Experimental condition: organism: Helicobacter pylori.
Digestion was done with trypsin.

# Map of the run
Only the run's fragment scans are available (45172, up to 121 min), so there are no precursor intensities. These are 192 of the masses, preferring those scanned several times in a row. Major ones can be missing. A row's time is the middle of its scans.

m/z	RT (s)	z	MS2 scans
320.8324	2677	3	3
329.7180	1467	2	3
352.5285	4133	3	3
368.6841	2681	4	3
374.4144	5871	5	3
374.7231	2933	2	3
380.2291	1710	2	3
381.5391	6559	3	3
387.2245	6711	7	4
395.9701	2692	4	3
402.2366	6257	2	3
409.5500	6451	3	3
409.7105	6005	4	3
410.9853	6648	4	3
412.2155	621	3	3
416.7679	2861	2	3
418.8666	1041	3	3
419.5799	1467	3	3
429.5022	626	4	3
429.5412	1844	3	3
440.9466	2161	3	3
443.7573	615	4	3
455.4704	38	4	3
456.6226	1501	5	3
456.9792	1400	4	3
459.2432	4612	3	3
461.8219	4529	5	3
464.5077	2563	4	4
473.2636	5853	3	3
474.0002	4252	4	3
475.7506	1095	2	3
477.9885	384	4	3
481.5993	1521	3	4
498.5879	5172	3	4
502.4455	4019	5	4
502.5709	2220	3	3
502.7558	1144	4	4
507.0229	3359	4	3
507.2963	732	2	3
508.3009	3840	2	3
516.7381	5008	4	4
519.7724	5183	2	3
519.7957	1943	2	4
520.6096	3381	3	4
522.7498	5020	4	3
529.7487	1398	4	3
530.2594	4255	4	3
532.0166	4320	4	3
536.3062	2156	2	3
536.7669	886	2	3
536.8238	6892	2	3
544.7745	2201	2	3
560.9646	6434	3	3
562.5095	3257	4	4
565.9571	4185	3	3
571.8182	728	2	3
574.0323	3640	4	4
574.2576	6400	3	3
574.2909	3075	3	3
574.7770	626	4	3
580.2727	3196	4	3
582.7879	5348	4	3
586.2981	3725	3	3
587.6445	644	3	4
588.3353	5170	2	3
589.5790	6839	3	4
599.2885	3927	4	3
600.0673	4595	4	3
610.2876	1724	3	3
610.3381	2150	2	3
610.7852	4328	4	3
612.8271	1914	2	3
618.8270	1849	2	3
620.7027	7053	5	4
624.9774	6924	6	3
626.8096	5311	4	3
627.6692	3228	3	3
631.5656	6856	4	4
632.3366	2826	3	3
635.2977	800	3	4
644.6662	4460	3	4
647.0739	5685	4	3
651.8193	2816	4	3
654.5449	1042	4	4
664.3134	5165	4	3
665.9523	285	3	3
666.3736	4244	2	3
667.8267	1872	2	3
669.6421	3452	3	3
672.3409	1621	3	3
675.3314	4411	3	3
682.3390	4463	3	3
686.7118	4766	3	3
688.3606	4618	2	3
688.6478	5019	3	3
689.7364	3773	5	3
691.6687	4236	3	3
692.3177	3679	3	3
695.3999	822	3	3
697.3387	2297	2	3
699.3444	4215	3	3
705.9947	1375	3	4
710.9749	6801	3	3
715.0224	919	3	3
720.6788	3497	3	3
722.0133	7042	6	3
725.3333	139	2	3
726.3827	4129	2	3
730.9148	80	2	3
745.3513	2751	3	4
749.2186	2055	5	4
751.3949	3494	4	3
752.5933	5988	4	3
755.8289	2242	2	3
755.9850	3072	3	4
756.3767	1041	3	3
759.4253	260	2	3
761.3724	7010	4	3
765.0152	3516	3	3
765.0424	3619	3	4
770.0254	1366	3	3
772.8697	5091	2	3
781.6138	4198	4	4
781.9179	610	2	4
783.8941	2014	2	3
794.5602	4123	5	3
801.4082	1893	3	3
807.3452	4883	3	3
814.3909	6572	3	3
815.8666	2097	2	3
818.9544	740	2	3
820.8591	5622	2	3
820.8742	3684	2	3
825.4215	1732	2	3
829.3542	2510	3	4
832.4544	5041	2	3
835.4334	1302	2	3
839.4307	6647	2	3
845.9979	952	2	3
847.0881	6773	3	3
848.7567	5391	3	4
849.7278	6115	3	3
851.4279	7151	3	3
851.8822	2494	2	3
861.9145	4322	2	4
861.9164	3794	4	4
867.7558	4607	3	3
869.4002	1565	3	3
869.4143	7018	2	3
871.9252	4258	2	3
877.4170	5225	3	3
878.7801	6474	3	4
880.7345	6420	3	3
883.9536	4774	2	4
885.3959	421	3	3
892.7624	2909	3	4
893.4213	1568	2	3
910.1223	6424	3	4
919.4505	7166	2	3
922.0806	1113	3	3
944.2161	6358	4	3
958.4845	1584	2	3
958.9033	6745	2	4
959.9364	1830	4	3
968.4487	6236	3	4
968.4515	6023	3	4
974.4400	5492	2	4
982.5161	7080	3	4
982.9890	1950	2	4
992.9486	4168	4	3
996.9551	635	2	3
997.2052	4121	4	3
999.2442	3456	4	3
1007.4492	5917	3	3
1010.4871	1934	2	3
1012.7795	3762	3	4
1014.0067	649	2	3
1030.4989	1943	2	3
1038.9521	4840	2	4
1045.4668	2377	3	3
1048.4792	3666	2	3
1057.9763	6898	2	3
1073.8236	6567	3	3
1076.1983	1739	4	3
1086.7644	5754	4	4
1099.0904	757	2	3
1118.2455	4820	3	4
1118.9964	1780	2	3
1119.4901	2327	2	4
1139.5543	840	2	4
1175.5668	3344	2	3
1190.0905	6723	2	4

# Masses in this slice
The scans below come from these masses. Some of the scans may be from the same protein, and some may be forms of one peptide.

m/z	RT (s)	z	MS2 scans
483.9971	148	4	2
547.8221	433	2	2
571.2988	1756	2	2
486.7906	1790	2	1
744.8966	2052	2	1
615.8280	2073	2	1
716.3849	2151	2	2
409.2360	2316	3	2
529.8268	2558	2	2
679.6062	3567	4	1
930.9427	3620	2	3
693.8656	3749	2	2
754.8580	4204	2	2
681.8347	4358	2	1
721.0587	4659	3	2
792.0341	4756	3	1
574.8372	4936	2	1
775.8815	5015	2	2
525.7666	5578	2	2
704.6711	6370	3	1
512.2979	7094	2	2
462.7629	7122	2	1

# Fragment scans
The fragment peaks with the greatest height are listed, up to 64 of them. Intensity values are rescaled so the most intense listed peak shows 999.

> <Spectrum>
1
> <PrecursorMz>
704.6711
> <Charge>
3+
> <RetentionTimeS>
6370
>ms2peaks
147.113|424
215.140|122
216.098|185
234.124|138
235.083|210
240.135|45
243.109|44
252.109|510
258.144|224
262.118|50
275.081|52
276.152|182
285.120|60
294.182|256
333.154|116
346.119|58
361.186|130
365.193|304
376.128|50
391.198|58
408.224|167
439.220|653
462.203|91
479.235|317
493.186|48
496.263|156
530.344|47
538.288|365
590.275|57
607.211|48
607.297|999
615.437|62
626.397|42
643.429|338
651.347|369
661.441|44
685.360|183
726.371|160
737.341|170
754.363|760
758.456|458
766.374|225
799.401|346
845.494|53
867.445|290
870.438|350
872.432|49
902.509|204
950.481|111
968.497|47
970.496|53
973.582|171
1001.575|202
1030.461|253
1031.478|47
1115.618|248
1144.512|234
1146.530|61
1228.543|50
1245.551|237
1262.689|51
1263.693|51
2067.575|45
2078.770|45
Top candidate: NHLNQFLTNC[Carbamidomethyl]ANFVYEK
Confidence in the match: 99%
Alternative assignments: n/a
From: DUF2156 domain-containing protein (B0X69_06850, A0A3N5D827)
Peak assignments: b5+ (607.297); b6+ (754.363); y3+ (439.220); b2+ (252.109); y1+ (147.113); y4+ (538.288); y7+ (870.438); y6+ (799.401); b4+ (479.235); b3+ (365.193); b7+ (867.445); y8+ (1030.461); y10+ (1245.551); y9+ (1144.512); y2-H2O+ (258.144); b2-NH3+ (235.083); internal-TN (216.098); y5+ (685.360); y2+ (276.152); b6-NH3+ (737.341); a6+ (726.371); internal-NF-CO (234.124); internal-NFV (361.186); internal-LT (215.140); internal-ANF (333.154); b8-H2O+ (950.481); b4-NH3+ (462.203); internal-NC[Carbamidomethyl]A (346.119); y6-H2O++ (391.198); b5-NH3+ (590.275); internal-NC[Carbamidomethyl] (275.081); internal-TNC[Carbamidomethyl] (376.128); y10-NH3+ (1228.543); internal-NF (262.118); internal-C[Carbamidomethyl]ANF (493.186); y8+ 13C (1031.478); b8+ (968.497); internal-NQ (243.109)

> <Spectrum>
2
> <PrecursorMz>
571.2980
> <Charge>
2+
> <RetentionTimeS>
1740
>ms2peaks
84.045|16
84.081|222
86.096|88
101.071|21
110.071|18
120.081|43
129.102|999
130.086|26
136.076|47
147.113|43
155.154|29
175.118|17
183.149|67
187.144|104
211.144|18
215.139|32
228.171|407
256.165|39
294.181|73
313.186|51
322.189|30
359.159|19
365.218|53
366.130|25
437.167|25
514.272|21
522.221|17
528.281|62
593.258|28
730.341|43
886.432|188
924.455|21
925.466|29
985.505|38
Top candidate: QIVYGEYAAK
Confidence in the match: 60%
Alternative assignments: GVVM[Oxidation]FDTKTK, probability 10%
From: LlaJI family restriction endonuclease (HPKE_03680, A0A7G1HM02), if the peptide is right
Peak assignments, taking the likeliest candidate: y1-H2O+ (129.102); imm K-NH3 (84.081); imm L/I (86.096); imm Y (136.076); y1+ (147.113); y1-NH3+ (130.086); b8+ (924.455); a1+ (101.071); imm E-H2O (84.045)

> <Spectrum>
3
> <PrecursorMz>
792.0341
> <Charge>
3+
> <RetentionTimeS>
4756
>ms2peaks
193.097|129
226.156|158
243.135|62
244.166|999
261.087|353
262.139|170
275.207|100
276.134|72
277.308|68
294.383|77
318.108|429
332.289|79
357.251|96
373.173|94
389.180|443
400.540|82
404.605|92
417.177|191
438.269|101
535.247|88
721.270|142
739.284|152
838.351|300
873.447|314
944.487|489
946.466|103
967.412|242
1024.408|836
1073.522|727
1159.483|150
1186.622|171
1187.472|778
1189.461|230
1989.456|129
Top candidate: RYDC[Carbamidomethyl]GSVEGYIEASNAYYKK picked at isotope +1
Confidence in the match: 99%
Alternative assignments: n/a
From: UTP--glucose-1-phosphate uridylyltransferase (gtaB, A0AAD1DAV9)
Peak assignments: b9+ (1024.408); b10+ (1187.472); y9+ (1073.522); y8+ (944.487); b5-NH3++ (318.108); y7+ (873.447); b7+ (838.351); b8+ (967.412); b3-H2O+ (417.177); y10+ (1186.622); b6+ (739.284); a10+ (1159.483); b6-H2O+ (721.270); y3+ (438.269); y2+ (275.207); internal-GSVE (373.173); internal-IE (243.135)

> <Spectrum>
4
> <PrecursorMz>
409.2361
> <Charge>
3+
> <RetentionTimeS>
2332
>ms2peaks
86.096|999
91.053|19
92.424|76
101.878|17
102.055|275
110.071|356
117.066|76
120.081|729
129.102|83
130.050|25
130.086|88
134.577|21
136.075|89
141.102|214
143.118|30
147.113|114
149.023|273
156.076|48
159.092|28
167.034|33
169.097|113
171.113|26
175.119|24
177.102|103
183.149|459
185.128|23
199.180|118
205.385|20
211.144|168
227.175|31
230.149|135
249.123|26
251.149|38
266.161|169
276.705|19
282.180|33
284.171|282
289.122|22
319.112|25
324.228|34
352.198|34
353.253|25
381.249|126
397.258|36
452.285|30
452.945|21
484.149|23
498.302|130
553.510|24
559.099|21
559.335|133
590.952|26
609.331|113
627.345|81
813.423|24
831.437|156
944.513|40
Top candidate: APILGFETIHK
Confidence in the match: 99%
Alternative assignments: n/a
From: Flagellar assembly factor FliW 2 (fliW2, O25929)
Peak assignments: imm L/I (86.096); imm F (120.081); internal-PI-CO (183.149); imm H (110.071); y2+ (284.171); imm E (102.055); a2+ (141.102); y2-H2O+ (266.161); internal-PI (211.144); y7+ (831.437); y4+ (498.302); internal-PILG (381.249); internal-IL-CO (199.180); y1+ (147.113); b2+ (169.097); y5-H2O+ (609.331); y1-NH3+ (130.086); y1-H2O+ (129.102); y5+ (627.345); y8+ (944.513); internal-IH (251.149); y3+ (397.258); internal-PIL (324.228); internal-TIH (352.198); b3+ (282.180); internal-IL (227.175); internal-LG-CO (143.118); b5+ (452.285); internal-LG (171.113); y7-H2O+ (813.423)

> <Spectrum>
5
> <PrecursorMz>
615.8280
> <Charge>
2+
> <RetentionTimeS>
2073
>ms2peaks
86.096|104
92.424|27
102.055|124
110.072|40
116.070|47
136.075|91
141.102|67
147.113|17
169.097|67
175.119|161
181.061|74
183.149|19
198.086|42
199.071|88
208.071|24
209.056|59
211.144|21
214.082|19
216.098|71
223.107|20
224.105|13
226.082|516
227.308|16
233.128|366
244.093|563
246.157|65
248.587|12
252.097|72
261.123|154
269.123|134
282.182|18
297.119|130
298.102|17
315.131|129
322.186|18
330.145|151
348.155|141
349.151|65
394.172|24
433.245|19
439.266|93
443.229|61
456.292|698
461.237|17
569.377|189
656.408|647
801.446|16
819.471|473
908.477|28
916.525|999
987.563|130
Top candidate: ENAPYSLPIAR
Confidence in the match: 99%
Alternative assignments: n/a
From: 6-phosphogluconolactonase (pgl, A0AAE7PBQ4)
Peak assignments: y8+ (916.525); y4+ (456.292); y6+ (656.408); b2+ (244.093); b2-H2O+ (226.082); y7+ (819.471); internal-PY-CO (233.128); y5+ (569.377); y1+ (175.119); internal-PY (261.123); internal-PYS-H2O (330.145); internal-PYS (348.155); y9+ (987.563); b3-H2O+ (297.119); b3+ (315.131); a1+ (102.055); imm L/I (86.096); y4-NH3+ (439.266); imm Y (136.075); a2+ (216.098); internal-AP (169.097); internal-AP-CO (141.102); y2+ (246.157); b4-H2O+ (394.172); internal-LP (211.144); internal-LP-CO (183.149); internal-PIA (282.182); internal-PYSL (461.237); b3-NH3+ (298.102)

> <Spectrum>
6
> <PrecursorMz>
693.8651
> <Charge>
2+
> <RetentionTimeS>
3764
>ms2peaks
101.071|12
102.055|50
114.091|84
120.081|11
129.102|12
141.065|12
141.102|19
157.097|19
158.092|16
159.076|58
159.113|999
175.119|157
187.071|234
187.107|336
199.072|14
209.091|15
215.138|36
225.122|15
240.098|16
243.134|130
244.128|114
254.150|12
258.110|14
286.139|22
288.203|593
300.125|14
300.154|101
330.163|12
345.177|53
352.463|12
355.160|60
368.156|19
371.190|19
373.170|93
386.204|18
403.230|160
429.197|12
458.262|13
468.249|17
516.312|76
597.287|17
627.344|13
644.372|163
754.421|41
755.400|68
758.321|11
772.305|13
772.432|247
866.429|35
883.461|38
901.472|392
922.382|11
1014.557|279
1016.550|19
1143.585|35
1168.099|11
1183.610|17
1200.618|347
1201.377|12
Top candidate: SVGELEQQIDLR
Confidence in the match: 99%
Alternative assignments: n/a
From: Serine--tRNA ligase (serS, A0ABD7CET9)
Peak assignments: a2+ (159.113); y2+ (288.203); y7+ (901.472); y10+ (1200.618); b2+ (187.107); y8+ (1014.557); y6+ (772.432); internal-GE (187.071); y5+ (644.372); y3+ (403.230); y1+ (175.119); internal-EL (243.134); b3+ (244.128); internal-GEL (300.154); b4+ (373.170); y4+ (516.312); y6-NH3+ (755.400); b4-H2O+ (355.160); internal-GE-CO (159.076); a4+ (345.177); imm E (102.055); y6-H2O+ (754.421); y7-H2O+ (883.461); internal-EL-CO (215.138); internal-VGE (286.139); internal-LEQ (371.190); internal-VG (157.097); y3-NH3+ (386.204); b6-H2O+ (597.287); b5-H2O+ (468.249); y1-NH3+ (158.092); internal-EQ-H2O (240.098); internal-EL-H2O (225.122); internal-EQ (258.110); y5-NH3+ (627.344); imm Q (101.071); internal-GELE (429.197); internal-VG-CO (129.102)

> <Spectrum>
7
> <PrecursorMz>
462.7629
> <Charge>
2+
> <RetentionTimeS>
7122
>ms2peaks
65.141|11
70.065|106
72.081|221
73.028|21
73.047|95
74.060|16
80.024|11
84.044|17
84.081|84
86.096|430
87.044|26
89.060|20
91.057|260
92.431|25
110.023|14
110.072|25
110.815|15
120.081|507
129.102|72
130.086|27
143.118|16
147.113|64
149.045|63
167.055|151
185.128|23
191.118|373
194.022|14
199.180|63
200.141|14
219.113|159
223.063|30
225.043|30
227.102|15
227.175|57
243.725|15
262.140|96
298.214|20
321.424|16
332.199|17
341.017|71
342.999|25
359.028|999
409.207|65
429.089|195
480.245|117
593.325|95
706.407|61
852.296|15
Top candidate: AFLLAFDK
Confidence in the match: 50%
Alternative assignments: AFLIAFDK, probability 50%
From: Lipoprotein (F7218_01295, A0A0J8H7V1)
Peak assignments, taking the likeliest candidate: imm F (120.081); imm L/I (86.096); a2+ (191.118); b2+ (219.113); y4+ (480.245); y2+ (262.140); y5+ (593.325); imm K-NH3 (84.081); y1-H2O+ (129.102); y3+ (409.207); y1+ (147.113); internal-LL-CO (199.180); y6+ (706.407); internal-LL (227.175); y1-NH3+ (130.086); internal-LA (185.128); internal-LLA (298.214); b3+ (332.199)

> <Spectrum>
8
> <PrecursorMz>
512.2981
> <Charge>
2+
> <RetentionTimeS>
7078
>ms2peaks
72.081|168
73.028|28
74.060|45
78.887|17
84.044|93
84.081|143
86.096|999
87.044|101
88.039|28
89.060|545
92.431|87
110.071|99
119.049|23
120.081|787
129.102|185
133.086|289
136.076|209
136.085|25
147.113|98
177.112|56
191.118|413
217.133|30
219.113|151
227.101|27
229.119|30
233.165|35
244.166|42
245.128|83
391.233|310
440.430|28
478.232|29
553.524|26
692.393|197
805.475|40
Top candidate: AFITSLPFK
Confidence in the match: 99%
Alternative assignments: n/a
From: a variant or close relative of ATP-dependent DNA helicase RecG (recG, O26051)
Peak assignments: imm L/I (86.096); imm F (120.081); a2+ (191.118); y3+ (391.233); y6+ (692.393); y1-H2O+ (129.102); b2+ (219.113); imm K-NH3 (84.081); y1+ (147.113); internal-PF (245.128); imm T (74.060); y7+ (805.475); internal-PF-CO (217.133)

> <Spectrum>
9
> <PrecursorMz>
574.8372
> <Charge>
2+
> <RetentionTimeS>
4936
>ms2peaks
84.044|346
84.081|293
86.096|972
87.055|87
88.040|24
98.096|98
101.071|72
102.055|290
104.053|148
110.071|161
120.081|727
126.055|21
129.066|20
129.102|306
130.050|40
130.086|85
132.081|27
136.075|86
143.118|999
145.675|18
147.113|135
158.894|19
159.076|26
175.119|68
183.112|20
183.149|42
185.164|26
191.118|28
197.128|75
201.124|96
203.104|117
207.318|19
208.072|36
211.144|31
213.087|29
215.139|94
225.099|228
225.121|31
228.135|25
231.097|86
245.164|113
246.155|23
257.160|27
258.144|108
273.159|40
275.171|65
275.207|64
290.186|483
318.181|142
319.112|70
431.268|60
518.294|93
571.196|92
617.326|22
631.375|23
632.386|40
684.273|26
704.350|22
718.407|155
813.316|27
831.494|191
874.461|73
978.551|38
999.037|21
Top candidate: [Carbamidomethyl]-LFLSISGVQK
Confidence in the match: 85%
Alternative assignments: n/a
From: a variant or close relative of 6-phosphogluconolactonase (pgl, A0AAE7PBQ4)
Peak assignments: a1+ (143.118); imm L/I (86.096); imm F (120.081); a2+ (290.186); imm Q-NH3 (84.044); y1-H2O+ (129.102); imm K-NH3 (84.081); y8+ (831.494); b6+ (718.407); b2+ (318.181); y1+ (147.113); y2-NH3+ (258.144); internal-LS (201.124); b4+ (518.294); y1-NH3+ (130.086); imm Q (101.071); y2+ (275.171); b3+ (431.268); y9+ (978.551); y2-H2O+ (257.160); internal-VQ (228.135); b5+ (631.375); internal-LS-H2O (183.112)

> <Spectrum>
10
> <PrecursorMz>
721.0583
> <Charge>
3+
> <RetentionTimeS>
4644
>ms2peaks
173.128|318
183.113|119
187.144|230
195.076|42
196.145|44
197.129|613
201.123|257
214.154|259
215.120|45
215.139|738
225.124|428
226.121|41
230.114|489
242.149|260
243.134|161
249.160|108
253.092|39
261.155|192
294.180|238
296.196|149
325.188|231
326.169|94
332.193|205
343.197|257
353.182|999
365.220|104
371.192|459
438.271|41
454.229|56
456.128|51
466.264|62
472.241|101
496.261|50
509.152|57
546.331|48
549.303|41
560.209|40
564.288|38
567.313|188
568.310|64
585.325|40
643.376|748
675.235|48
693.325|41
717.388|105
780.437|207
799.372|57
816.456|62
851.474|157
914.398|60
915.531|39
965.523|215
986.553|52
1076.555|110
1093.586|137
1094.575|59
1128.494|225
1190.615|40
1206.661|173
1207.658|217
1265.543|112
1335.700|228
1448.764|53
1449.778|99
Top candidate: ELQITQIELQNAHPTLANK
Confidence in the match: 99%
Alternative assignments: n/a
From: Thiaminase II (tenA, A0AAE7P8M3)
Peak assignments: b3-H2O+ (353.182); y6+ (643.376); a2+ (215.139); internal-TQ (230.114); b3+ (371.192); b2-H2O+ (225.124); internal-LQ (242.149); internal-LQ-CO (214.154); a3+ (343.197); y12+ (1335.700); y11+ 13C (1207.658); y9+ (965.523); y7+ (780.437); y3+ (332.193); y2+ (261.155); b5-H2O+ (567.313); y11+ (1206.661); b2+ (243.134); y8+ (851.474); y10+ (1093.586); y10-NH3+ (1076.555); internal-TQIE (472.241); b5-H2O+ 13C (568.310); b4-H2O+ (466.264); y10+ 13C (1094.575); y5+ (546.331); b5+ (585.325)

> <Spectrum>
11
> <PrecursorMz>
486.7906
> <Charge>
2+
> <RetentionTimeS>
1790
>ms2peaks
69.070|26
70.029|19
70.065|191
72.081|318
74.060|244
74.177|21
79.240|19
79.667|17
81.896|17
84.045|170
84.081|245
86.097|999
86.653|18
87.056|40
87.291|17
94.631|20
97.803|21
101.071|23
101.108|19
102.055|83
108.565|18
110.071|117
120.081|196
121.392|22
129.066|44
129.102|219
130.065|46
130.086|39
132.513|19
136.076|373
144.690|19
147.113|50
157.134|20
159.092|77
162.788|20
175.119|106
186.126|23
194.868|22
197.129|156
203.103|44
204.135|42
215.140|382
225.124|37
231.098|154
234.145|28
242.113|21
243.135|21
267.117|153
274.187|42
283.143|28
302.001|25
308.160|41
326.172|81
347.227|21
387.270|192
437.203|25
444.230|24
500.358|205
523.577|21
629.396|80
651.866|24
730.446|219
Top candidate: EITEILVR
Confidence in the match: 99%
Alternative assignments: n/a
From: Cell division protein FstI (BIZ48_02280, A0A1Q9JAI1)
Peak assignments: imm L/I (86.097); a2+ (215.140); imm V (72.081); imm T (74.060); y6+ (730.446); y4+ (500.358); y3+ (387.270); imm E-H2O (84.045); internal-TE (231.098); y1+ (175.119); a1+ (102.055); b3-H2O+ (326.172); y5+ (629.396); internal-TE-CO (203.103); y2+ (274.187); b2-H2O+ (225.124); b2+ (243.135)

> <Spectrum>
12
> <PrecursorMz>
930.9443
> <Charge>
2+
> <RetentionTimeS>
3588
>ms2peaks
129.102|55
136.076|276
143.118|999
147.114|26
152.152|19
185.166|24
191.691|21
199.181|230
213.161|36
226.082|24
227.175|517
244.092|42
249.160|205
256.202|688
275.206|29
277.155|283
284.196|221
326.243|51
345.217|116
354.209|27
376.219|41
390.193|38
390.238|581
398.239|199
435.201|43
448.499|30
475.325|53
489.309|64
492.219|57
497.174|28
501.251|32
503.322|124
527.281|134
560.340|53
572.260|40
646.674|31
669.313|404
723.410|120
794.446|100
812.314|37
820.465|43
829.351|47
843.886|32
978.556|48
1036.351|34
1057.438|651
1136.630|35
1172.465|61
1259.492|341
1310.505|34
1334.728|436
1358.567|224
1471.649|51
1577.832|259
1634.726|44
Top candidate: ILYIVSDPMC[Carbamidomethyl]PHC[Carbamidomethyl]QK
Confidence in the match: 99%
Alternative assignments: n/a
From: Protein disulfide-isomerase (C2842_01205, A0AAC8N0G0)
Peak assignments: y8+ (1057.438); b3+ (390.238); b2+ (227.175); y5+ (669.313); y10+ (1259.492); internal-LY (277.155); imm Y (136.076); a2+ (199.181); y11+ (1358.567); internal-LY-CO (249.160); b4+ (503.322); internal-LYIV (489.309); y9+ (1172.465); y1-H2O+ (129.102); a4+ (475.325); y12+ (1471.649); y6+ (829.351); y13+ (1634.726); y3+ (435.201); internal-YIV (376.219); y4+ (572.260); y6-NH3+ (812.314); internal-IV (213.161); y1+ (147.114); internal-IV-CO (185.166)

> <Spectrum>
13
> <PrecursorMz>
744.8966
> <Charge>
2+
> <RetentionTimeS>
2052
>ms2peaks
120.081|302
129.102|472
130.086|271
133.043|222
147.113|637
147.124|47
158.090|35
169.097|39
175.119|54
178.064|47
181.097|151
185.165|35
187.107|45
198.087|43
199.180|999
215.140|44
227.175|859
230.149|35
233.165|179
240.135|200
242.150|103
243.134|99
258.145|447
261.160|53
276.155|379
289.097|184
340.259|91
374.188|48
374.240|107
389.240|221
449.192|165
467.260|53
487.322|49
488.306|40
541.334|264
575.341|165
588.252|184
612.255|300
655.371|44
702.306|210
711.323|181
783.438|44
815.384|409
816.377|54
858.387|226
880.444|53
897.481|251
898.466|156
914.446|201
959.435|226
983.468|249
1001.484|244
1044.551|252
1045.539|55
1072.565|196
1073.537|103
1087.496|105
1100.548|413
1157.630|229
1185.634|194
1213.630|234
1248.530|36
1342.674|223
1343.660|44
Top candidate: RM[Carbamidomethyl]QDNLVSVIEK
Confidence in the match: 35%
Alternative assignments: [Carbamidomethyl]-RMQDNLVSVIEK, probability 20%; RMQD[Carbamidomethyl]NLVSVIEK, probability 15%
From: Protein disulfide-isomerase (C2842_01205, A0AAC8N0G0), if the peptide is right
Peak assignments, taking the likeliest candidate: y1+ (147.113); y1-H2O+ (129.102); y2-H2O+ (258.145); b9+ (1100.548); b6+ (815.384); y2+ (276.155); y1-NH3+ (130.086); b8-H2O+ (983.468); b8+ (1001.484); b10+ (1213.630); b11+ (1342.674); y3+ (389.240); b5+ (702.306); b7+ (914.446); a9+ (1072.565); a10+ (1185.634); b4+ (588.252); y5+ (575.341); b6+ 13C (816.377); b11+ 13C (1343.660); y4+ (488.306)

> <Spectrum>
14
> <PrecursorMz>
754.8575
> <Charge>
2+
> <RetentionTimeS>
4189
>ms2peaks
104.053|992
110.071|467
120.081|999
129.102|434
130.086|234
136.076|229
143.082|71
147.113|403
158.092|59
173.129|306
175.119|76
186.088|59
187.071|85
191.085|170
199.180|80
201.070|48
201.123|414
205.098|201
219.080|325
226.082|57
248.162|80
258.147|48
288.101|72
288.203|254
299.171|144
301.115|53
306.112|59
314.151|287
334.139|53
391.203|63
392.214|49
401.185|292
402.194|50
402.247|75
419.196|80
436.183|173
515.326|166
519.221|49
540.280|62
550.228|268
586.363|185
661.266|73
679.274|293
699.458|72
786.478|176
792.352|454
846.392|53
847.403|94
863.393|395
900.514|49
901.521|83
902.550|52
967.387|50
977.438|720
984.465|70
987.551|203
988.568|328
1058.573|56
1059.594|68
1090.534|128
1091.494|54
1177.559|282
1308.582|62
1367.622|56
Top candidate: LSMSINALENC[Carbamidomethyl]EK
Confidence in the match: 99%
Alternative assignments: n/a
From: 6-phosphogluconolactonase (pgl, A0AAE7PBQ4)
Peak assignments: imm M (104.053); y8+ (977.438); y6+ (792.352); y1-H2O+ (129.102); b2+ (201.123); y1+ (147.113); y7+ (863.393); internal-SM (219.080); a2+ (173.129); y5+ (679.274); b4-H2O+ (401.185); b3-H2O+ (314.151); y10+ (1177.559); y4+ (550.228); y1-NH3+ (130.086); y3+ (436.183); internal-SM-CO (191.085); internal-INA (299.171); y9+ (1090.534); b4+ (419.196); y5-H2O+ (661.266); internal-SMS-H2O (288.101); a4+ (391.203); y11+ (1308.582); internal-NA (186.088); internal-NA-CO (158.092); internal-SMS (306.112); b4-H2O+ 13C (402.194); internal-SM-H2O (201.070); y2-H2O+ (258.147)

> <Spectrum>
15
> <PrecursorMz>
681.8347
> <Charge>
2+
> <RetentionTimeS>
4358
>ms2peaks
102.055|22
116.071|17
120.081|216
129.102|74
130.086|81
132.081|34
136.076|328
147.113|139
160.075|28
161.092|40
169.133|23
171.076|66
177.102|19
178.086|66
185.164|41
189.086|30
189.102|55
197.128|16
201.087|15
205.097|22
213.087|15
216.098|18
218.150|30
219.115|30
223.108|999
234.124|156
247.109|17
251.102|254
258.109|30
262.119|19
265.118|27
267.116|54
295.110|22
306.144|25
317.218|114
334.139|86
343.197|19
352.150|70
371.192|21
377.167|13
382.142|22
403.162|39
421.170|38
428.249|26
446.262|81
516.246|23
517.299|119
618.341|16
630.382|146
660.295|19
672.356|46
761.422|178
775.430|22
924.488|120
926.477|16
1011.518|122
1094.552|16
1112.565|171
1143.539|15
Top candidate: SYTSYMLAEGIK
Confidence in the match: 99%
Alternative assignments: n/a
From: Thiaminase II (tenA, A0AAE7P8M3)
Peak assignments: a2+ (223.108); imm Y (136.076); b2+ (251.102); y7+ (761.422); y10+ (1112.565); y6+ (630.382); y1+ (147.113); y9+ (1011.518); y8+ (924.488); y5+ (517.299); y3+ (317.218); b3-H2O+ (334.139); y1-NH3+ (130.086); y4+ (446.262); y1-H2O+ (129.102); b3+ (352.150); internal-TS-H2O (171.076); internal-YM-CO (267.116); internal-TS-CO (161.092); b4-H2O+ (421.170); internal-AEG (258.109); internal-TS (189.086); internal-YT (265.118); y4-H2O+ (428.249); internal-YM (295.110); imm E (102.055); internal-SYM (382.142); internal-LAEG (371.192); internal-YT-H2O (247.109); y10-H2O+ (1094.552); internal-AE (201.087)

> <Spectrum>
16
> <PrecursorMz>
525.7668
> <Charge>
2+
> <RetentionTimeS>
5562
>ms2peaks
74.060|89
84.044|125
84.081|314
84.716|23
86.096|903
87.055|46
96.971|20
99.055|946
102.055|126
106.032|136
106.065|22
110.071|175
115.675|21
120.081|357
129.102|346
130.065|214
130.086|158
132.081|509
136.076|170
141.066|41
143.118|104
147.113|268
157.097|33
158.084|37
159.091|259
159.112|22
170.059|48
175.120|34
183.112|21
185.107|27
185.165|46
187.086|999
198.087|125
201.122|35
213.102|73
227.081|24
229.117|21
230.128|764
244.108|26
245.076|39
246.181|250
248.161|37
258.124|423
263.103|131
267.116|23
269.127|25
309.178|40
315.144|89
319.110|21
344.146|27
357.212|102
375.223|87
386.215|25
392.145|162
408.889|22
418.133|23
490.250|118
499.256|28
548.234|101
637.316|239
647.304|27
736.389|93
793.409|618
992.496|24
Top candidate: AWGVFDEVK
Confidence in the match: 99%
Alternative assignments: n/a
From: Phosphoserine phosphatase (serB, A0A7K1P1P4)
Peak assignments: a2+ (230.128); y7+ (793.409); b2+ (258.124); imm F (120.081); y1-H2O+ (129.102); imm K-NH3 (84.081); y1+ (147.113); imm W (159.091); y2+ (246.181); y5+ (637.316); internal-FDE (392.145); y1-NH3+ (130.086); imm E (102.055); imm E-H2O (84.044); y4+ (490.250); y3-H2O+ (357.212); y6+ (736.389); b3+ (315.144); y3+ (375.223); internal-DEV (344.146)

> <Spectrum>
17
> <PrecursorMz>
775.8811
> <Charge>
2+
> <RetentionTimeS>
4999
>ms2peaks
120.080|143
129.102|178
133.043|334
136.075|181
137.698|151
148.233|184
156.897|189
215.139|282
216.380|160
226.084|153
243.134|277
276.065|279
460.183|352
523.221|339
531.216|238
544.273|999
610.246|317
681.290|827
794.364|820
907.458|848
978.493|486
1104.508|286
Top candidate: LAC[Carbamidomethyl]DLALLASSC[Carbamidomethyl]EK
Confidence in the match: 99%
Alternative assignments: n/a
From: Adenylosuccinate lyase (purB, P56468)
Peak assignments: y8+ (907.458); y6+ (681.290); y7+ (794.364); y9+ (978.493); b4+ (460.183); y4+ (523.221); imm C(cam) (133.043); y5+ (610.246); internal-C[Carbamidomethyl]D (276.065); y1-H2O+ (129.102)

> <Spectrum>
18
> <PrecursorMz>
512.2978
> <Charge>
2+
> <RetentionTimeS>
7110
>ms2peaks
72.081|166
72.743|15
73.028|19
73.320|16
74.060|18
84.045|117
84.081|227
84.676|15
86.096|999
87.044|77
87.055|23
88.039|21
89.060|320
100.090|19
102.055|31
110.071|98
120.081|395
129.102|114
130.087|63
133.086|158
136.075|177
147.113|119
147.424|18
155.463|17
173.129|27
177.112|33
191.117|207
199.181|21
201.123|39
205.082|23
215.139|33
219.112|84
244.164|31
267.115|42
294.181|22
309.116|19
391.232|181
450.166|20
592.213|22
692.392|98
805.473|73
The same precursor as scan 8. Shared peaks include scan 8's b2+, y1+, y3+, y6+ and y7+.
Top candidate: AFITSLPFK
Confidence in the match: 99%
Alternative assignments: n/a
From: a variant or close relative of ATP-dependent DNA helicase RecG (recG, O26051)
Peak assignments: imm L/I (86.096); imm F (120.081); imm K-NH3 (84.081); a2+ (191.117); y3+ (391.232); y1+ (147.113); y1-H2O+ (129.102); y6+ (692.392); b2+ (219.112); y7+ (805.473); y1-NH3+ (130.087); internal-SL (201.123); internal-IT (215.139); internal-SL-CO (173.129); y2+ (294.181); imm T (74.060)

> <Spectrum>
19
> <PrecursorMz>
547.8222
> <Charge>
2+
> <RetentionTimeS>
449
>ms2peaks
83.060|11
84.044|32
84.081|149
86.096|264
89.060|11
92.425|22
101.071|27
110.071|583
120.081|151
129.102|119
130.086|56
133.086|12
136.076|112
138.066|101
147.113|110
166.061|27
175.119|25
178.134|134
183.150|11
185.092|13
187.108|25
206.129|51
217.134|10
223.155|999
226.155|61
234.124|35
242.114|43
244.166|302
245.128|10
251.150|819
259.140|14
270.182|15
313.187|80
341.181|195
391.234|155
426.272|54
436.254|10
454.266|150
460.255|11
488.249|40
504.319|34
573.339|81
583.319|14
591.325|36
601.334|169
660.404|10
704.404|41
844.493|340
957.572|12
Top candidate: HLPSGVIFPK
Confidence in the match: 99%
Alternative assignments: n/a
From: Glycolate oxidase subunit GlcD (glcD, A0AAW8XHI5)
Peak assignments: a2+ (223.155); b2+ (251.150); imm H (110.071); y8+ (844.493); y2+ (244.166); imm L/I (86.096); internal-PSGV (341.181); internal-PSGVIF (601.334); y3+ (391.234); imm F (120.081); internal-PSGVI (454.266); imm K-NH3 (84.081); y1-H2O+ (129.102); y1+ (147.113); y2-H2O+ (226.155); y1-NH3+ (130.086); internal-PSG (242.114); b7+ (704.404); b6+ (591.325); y4+ (504.319); internal-GVI (270.182); internal-PS (185.092); y9+ (957.572); y6+ (660.404); internal-FP (245.128); internal-FP-CO (217.134)

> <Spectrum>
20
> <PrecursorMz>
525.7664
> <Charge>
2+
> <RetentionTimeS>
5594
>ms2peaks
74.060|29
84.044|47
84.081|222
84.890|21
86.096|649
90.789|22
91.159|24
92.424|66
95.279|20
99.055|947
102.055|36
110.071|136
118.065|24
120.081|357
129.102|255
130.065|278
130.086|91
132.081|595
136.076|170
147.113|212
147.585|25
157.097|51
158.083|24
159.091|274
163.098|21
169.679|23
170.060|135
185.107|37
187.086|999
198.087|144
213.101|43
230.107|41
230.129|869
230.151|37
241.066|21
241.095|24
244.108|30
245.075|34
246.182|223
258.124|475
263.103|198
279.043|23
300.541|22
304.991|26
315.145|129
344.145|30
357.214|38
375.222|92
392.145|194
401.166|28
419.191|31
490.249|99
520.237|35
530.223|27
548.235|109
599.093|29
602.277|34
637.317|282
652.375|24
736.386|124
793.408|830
The same precursor as scan 16. Shared peaks include scan 16's b3+, y1+, y2+, y3+, y4+, y5+, y6+ and y7+.
Top candidate: AWGVFDEVK
Confidence in the match: 99%
Alternative assignments: n/a
From: Phosphoserine phosphatase (serB, A0A7K1P1P4)
Peak assignments: a2+ (230.129); y7+ (793.408); b2+ (258.124); imm F (120.081); y5+ (637.317); imm W (159.091); y1-H2O+ (129.102); y2+ (246.182); imm K-NH3 (84.081); y1+ (147.113); internal-FD (263.103); internal-FDE (392.145); b3+ (315.145); y6+ (736.386); y4+ (490.249); y3+ (375.222); y1-NH3+ (130.086); internal-GV (157.097); imm E-H2O (84.044); y3-H2O+ (357.214); imm E (102.055); internal-DE (245.075); internal-GVFD (419.191); internal-WG (244.108); internal-DEV (344.145)

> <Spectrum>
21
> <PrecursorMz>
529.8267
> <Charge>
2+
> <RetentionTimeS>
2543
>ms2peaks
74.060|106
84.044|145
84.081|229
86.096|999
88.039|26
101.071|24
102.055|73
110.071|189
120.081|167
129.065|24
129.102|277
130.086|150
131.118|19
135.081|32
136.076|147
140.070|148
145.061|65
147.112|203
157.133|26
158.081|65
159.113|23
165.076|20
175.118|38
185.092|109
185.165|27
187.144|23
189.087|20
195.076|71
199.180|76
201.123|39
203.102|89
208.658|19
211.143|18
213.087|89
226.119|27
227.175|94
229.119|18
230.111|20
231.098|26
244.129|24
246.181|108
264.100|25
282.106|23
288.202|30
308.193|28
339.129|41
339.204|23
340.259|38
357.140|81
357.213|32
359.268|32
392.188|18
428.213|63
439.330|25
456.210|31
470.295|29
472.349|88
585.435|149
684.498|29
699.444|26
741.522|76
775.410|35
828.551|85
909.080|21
Top candidate: ETSGVILLVK
Confidence in the match: 99%
Alternative assignments: n/a
From: RNA pseudouridylate synthase (RGC63_01785, A0AAW9KMH2)
Peak assignments: imm L/I (86.096); y1-H2O+ (129.102); imm K-NH3 (84.081); y1+ (147.112); y1-NH3+ (130.086); y5+ (585.435); imm E-H2O (84.044); y2+ (246.181); imm T (74.060); internal-IL (227.175); a2+ (203.102); b2-H2O+ (213.087); y4+ (472.349); y8+ (828.551); b4-H2O+ (357.140); internal-IL-CO (199.180); y7+ (741.522); a1+ (102.055); internal-SG (145.061); internal-ILL (340.259); internal-SGVI (357.213); y3+ (359.268); b5-H2O+ (456.210); y6+ (684.498); internal-SGV-H2O (226.119); b2+ (231.098); internal-VILL (439.330); internal-SGV (244.129); internal-TS (189.087)

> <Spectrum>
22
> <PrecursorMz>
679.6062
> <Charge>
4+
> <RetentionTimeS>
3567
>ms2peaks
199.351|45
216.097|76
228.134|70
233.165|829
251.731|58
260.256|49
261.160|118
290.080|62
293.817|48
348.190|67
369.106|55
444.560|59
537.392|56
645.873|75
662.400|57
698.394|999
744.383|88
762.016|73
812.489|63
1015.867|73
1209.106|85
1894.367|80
Top candidate: unknown

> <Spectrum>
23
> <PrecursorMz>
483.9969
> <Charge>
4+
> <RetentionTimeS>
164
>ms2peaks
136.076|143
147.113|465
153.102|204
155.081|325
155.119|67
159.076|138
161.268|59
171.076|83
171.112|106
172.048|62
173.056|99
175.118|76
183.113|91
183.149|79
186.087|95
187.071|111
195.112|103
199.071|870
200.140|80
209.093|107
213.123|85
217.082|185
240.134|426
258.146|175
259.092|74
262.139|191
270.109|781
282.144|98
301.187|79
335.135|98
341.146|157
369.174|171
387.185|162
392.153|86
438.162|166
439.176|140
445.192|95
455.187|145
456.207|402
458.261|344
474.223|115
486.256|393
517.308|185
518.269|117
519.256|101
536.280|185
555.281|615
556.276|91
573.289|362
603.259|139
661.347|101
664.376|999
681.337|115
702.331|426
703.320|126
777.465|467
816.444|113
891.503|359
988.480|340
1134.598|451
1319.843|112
Top candidate: KEEVSEPGDANIFRVDK
Confidence in the match: 99%
Alternative assignments: n/a
From: Transcriptional regulatory protein ArsR (arsR, O24973)
Peak assignments: y5+ (664.376); internal-SE-H2O (199.071); internal-PGD (270.109); b5-H2O+ (555.281); y6+ (777.465); y1+ (147.113); y10+ (1134.598); b6+ (702.331); b2-H2O+ (240.134); b4+ (486.256); b5+ (573.289); y7+ (891.503); a4+ (458.261); internal-PG (155.081); y2+ (262.139); y4+ (517.308); internal-SE (217.082); b2+ (258.146); b3-H2O+ (369.174); b3+ (387.185); internal-PGDA (341.146); internal-PGDAN (455.187); internal-DA-CO (159.076); internal-FRVD (518.269); internal-DA (187.071); internal-GD (173.056); internal-AN (186.087); internal-EEVS (445.192); b5-H2O+ 13C (556.276); internal-EE (259.092)

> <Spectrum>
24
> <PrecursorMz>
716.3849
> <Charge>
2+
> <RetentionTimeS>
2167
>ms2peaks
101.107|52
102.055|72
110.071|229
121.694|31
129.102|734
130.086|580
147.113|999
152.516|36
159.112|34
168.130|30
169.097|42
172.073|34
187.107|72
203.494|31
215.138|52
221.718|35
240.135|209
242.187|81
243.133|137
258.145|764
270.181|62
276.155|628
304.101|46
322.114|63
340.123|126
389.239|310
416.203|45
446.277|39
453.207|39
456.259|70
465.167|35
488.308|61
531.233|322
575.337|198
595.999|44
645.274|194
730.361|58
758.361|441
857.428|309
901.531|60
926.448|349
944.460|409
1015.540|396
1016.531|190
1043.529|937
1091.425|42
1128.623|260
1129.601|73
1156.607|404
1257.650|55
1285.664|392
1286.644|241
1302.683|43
Top candidate: RMQDNLVSVIEK
Confidence in the match: 99%
Alternative assignments: n/a
From: Protein disulfide-isomerase (C2842_01205, A0AAC8N0G0)
Peak assignments: y1+ (147.113); b9+ (1043.529); y2-H2O+ (258.145); y1-H2O+ (129.102); y2+ (276.155); y1-NH3+ (130.086); b6+ (758.361); b8+ (944.460); b10+ (1156.607); a9+ (1015.540); b11+ (1285.664); b8-H2O+ (926.448); b4+ (531.233); y3+ (389.239); b7+ (857.428); a10+ (1128.623); y5+ (575.337); b5+ (645.274); a9+ 13C (1016.531); internal-IE (243.133); internal-VS (187.107); imm E (102.055); y4+ (488.308); y8+ (901.531); a6+ (730.361); y11-H2O+ (1257.650); imm K (101.107); internal-IE-CO (215.138); b3+ (416.203); internal-VS-H2O (169.097); internal-VS-CO (159.112)

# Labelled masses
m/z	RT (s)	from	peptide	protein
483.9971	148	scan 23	KEEVSEPGDANIFRVDK	arsR
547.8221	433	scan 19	HLPSGVIFPK	glcD
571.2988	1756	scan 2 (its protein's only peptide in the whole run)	QIVYGEYAAK (uncertain)	LlaJI family restriction endonuclease (A0A7G1HM02), if the peptide is right (rests on one peptide)
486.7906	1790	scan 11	EITEILVR	Cell division protein FstI (A0A1Q9JAI1)
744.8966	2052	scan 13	RM[Carbamidomethyl]QDNLVSVIEK (only a guess)	Protein disulfide-isomerase (A0AAC8N0G0), if the peptide is right
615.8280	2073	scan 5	ENAPYSLPIAR	pgl
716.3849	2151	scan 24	RMQDNLVSVIEK	Protein disulfide-isomerase (A0AAC8N0G0)
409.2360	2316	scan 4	APILGFETIHK	fliW2
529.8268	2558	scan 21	ETSGVILLVK	RNA pseudouridylate synthase (A0AAW9KMH2)
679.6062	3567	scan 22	no label	-
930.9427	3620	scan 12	ILYIVSDPMC[Carbamidomethyl]PHC[Carbamidomethyl]QK	Protein disulfide-isomerase (A0AAC8N0G0)
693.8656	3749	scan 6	SVGELEQQIDLR	serS
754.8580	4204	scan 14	LSMSINALENC[Carbamidomethyl]EK	pgl
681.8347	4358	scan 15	SYTSYMLAEGIK	tenA
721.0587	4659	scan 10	ELQITQIELQNAHPTLANK	tenA
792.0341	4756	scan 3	RYDC[Carbamidomethyl]GSVEGYIEASNAYYKK picked at isotope +1	gtaB
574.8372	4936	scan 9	[Carbamidomethyl]-LFLSISGVQK	a variant or close relative of pgl
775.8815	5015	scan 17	LAC[Carbamidomethyl]DLALLASSC[Carbamidomethyl]EK	purB
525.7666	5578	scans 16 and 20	AWGVFDEVK	serB
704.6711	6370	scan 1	NHLNQFLTNC[Carbamidomethyl]ANFVYEK	DUF2156 domain-containing protein (A0A3N5D827)
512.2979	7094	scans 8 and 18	AFITSLPFK	a variant or close relative of recG
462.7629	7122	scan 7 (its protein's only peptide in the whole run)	AFLLAFDK (I or L uncertain)	Lipoprotein (A0A0J8H7V1) (rests on one peptide)

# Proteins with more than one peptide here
- Scans 5, 9 and 14: 3 peptides of 6-phosphogluconolactonase (pgl, A0AAE7PBQ4) or of its close relatives.
- Scans 10 and 15: 2 peptides of Thiaminase II (tenA, A0AAE7P8M3). These scans cover residues 92-122 of its 218 residues.
- Scans 12 and 24: 2 peptides of Protein disulfide-isomerase (C2842_01205, A0AAC8N0G0). These scans cover residues 30-41 and 150-164 of its 265 residues. Scan 13 may belong here too.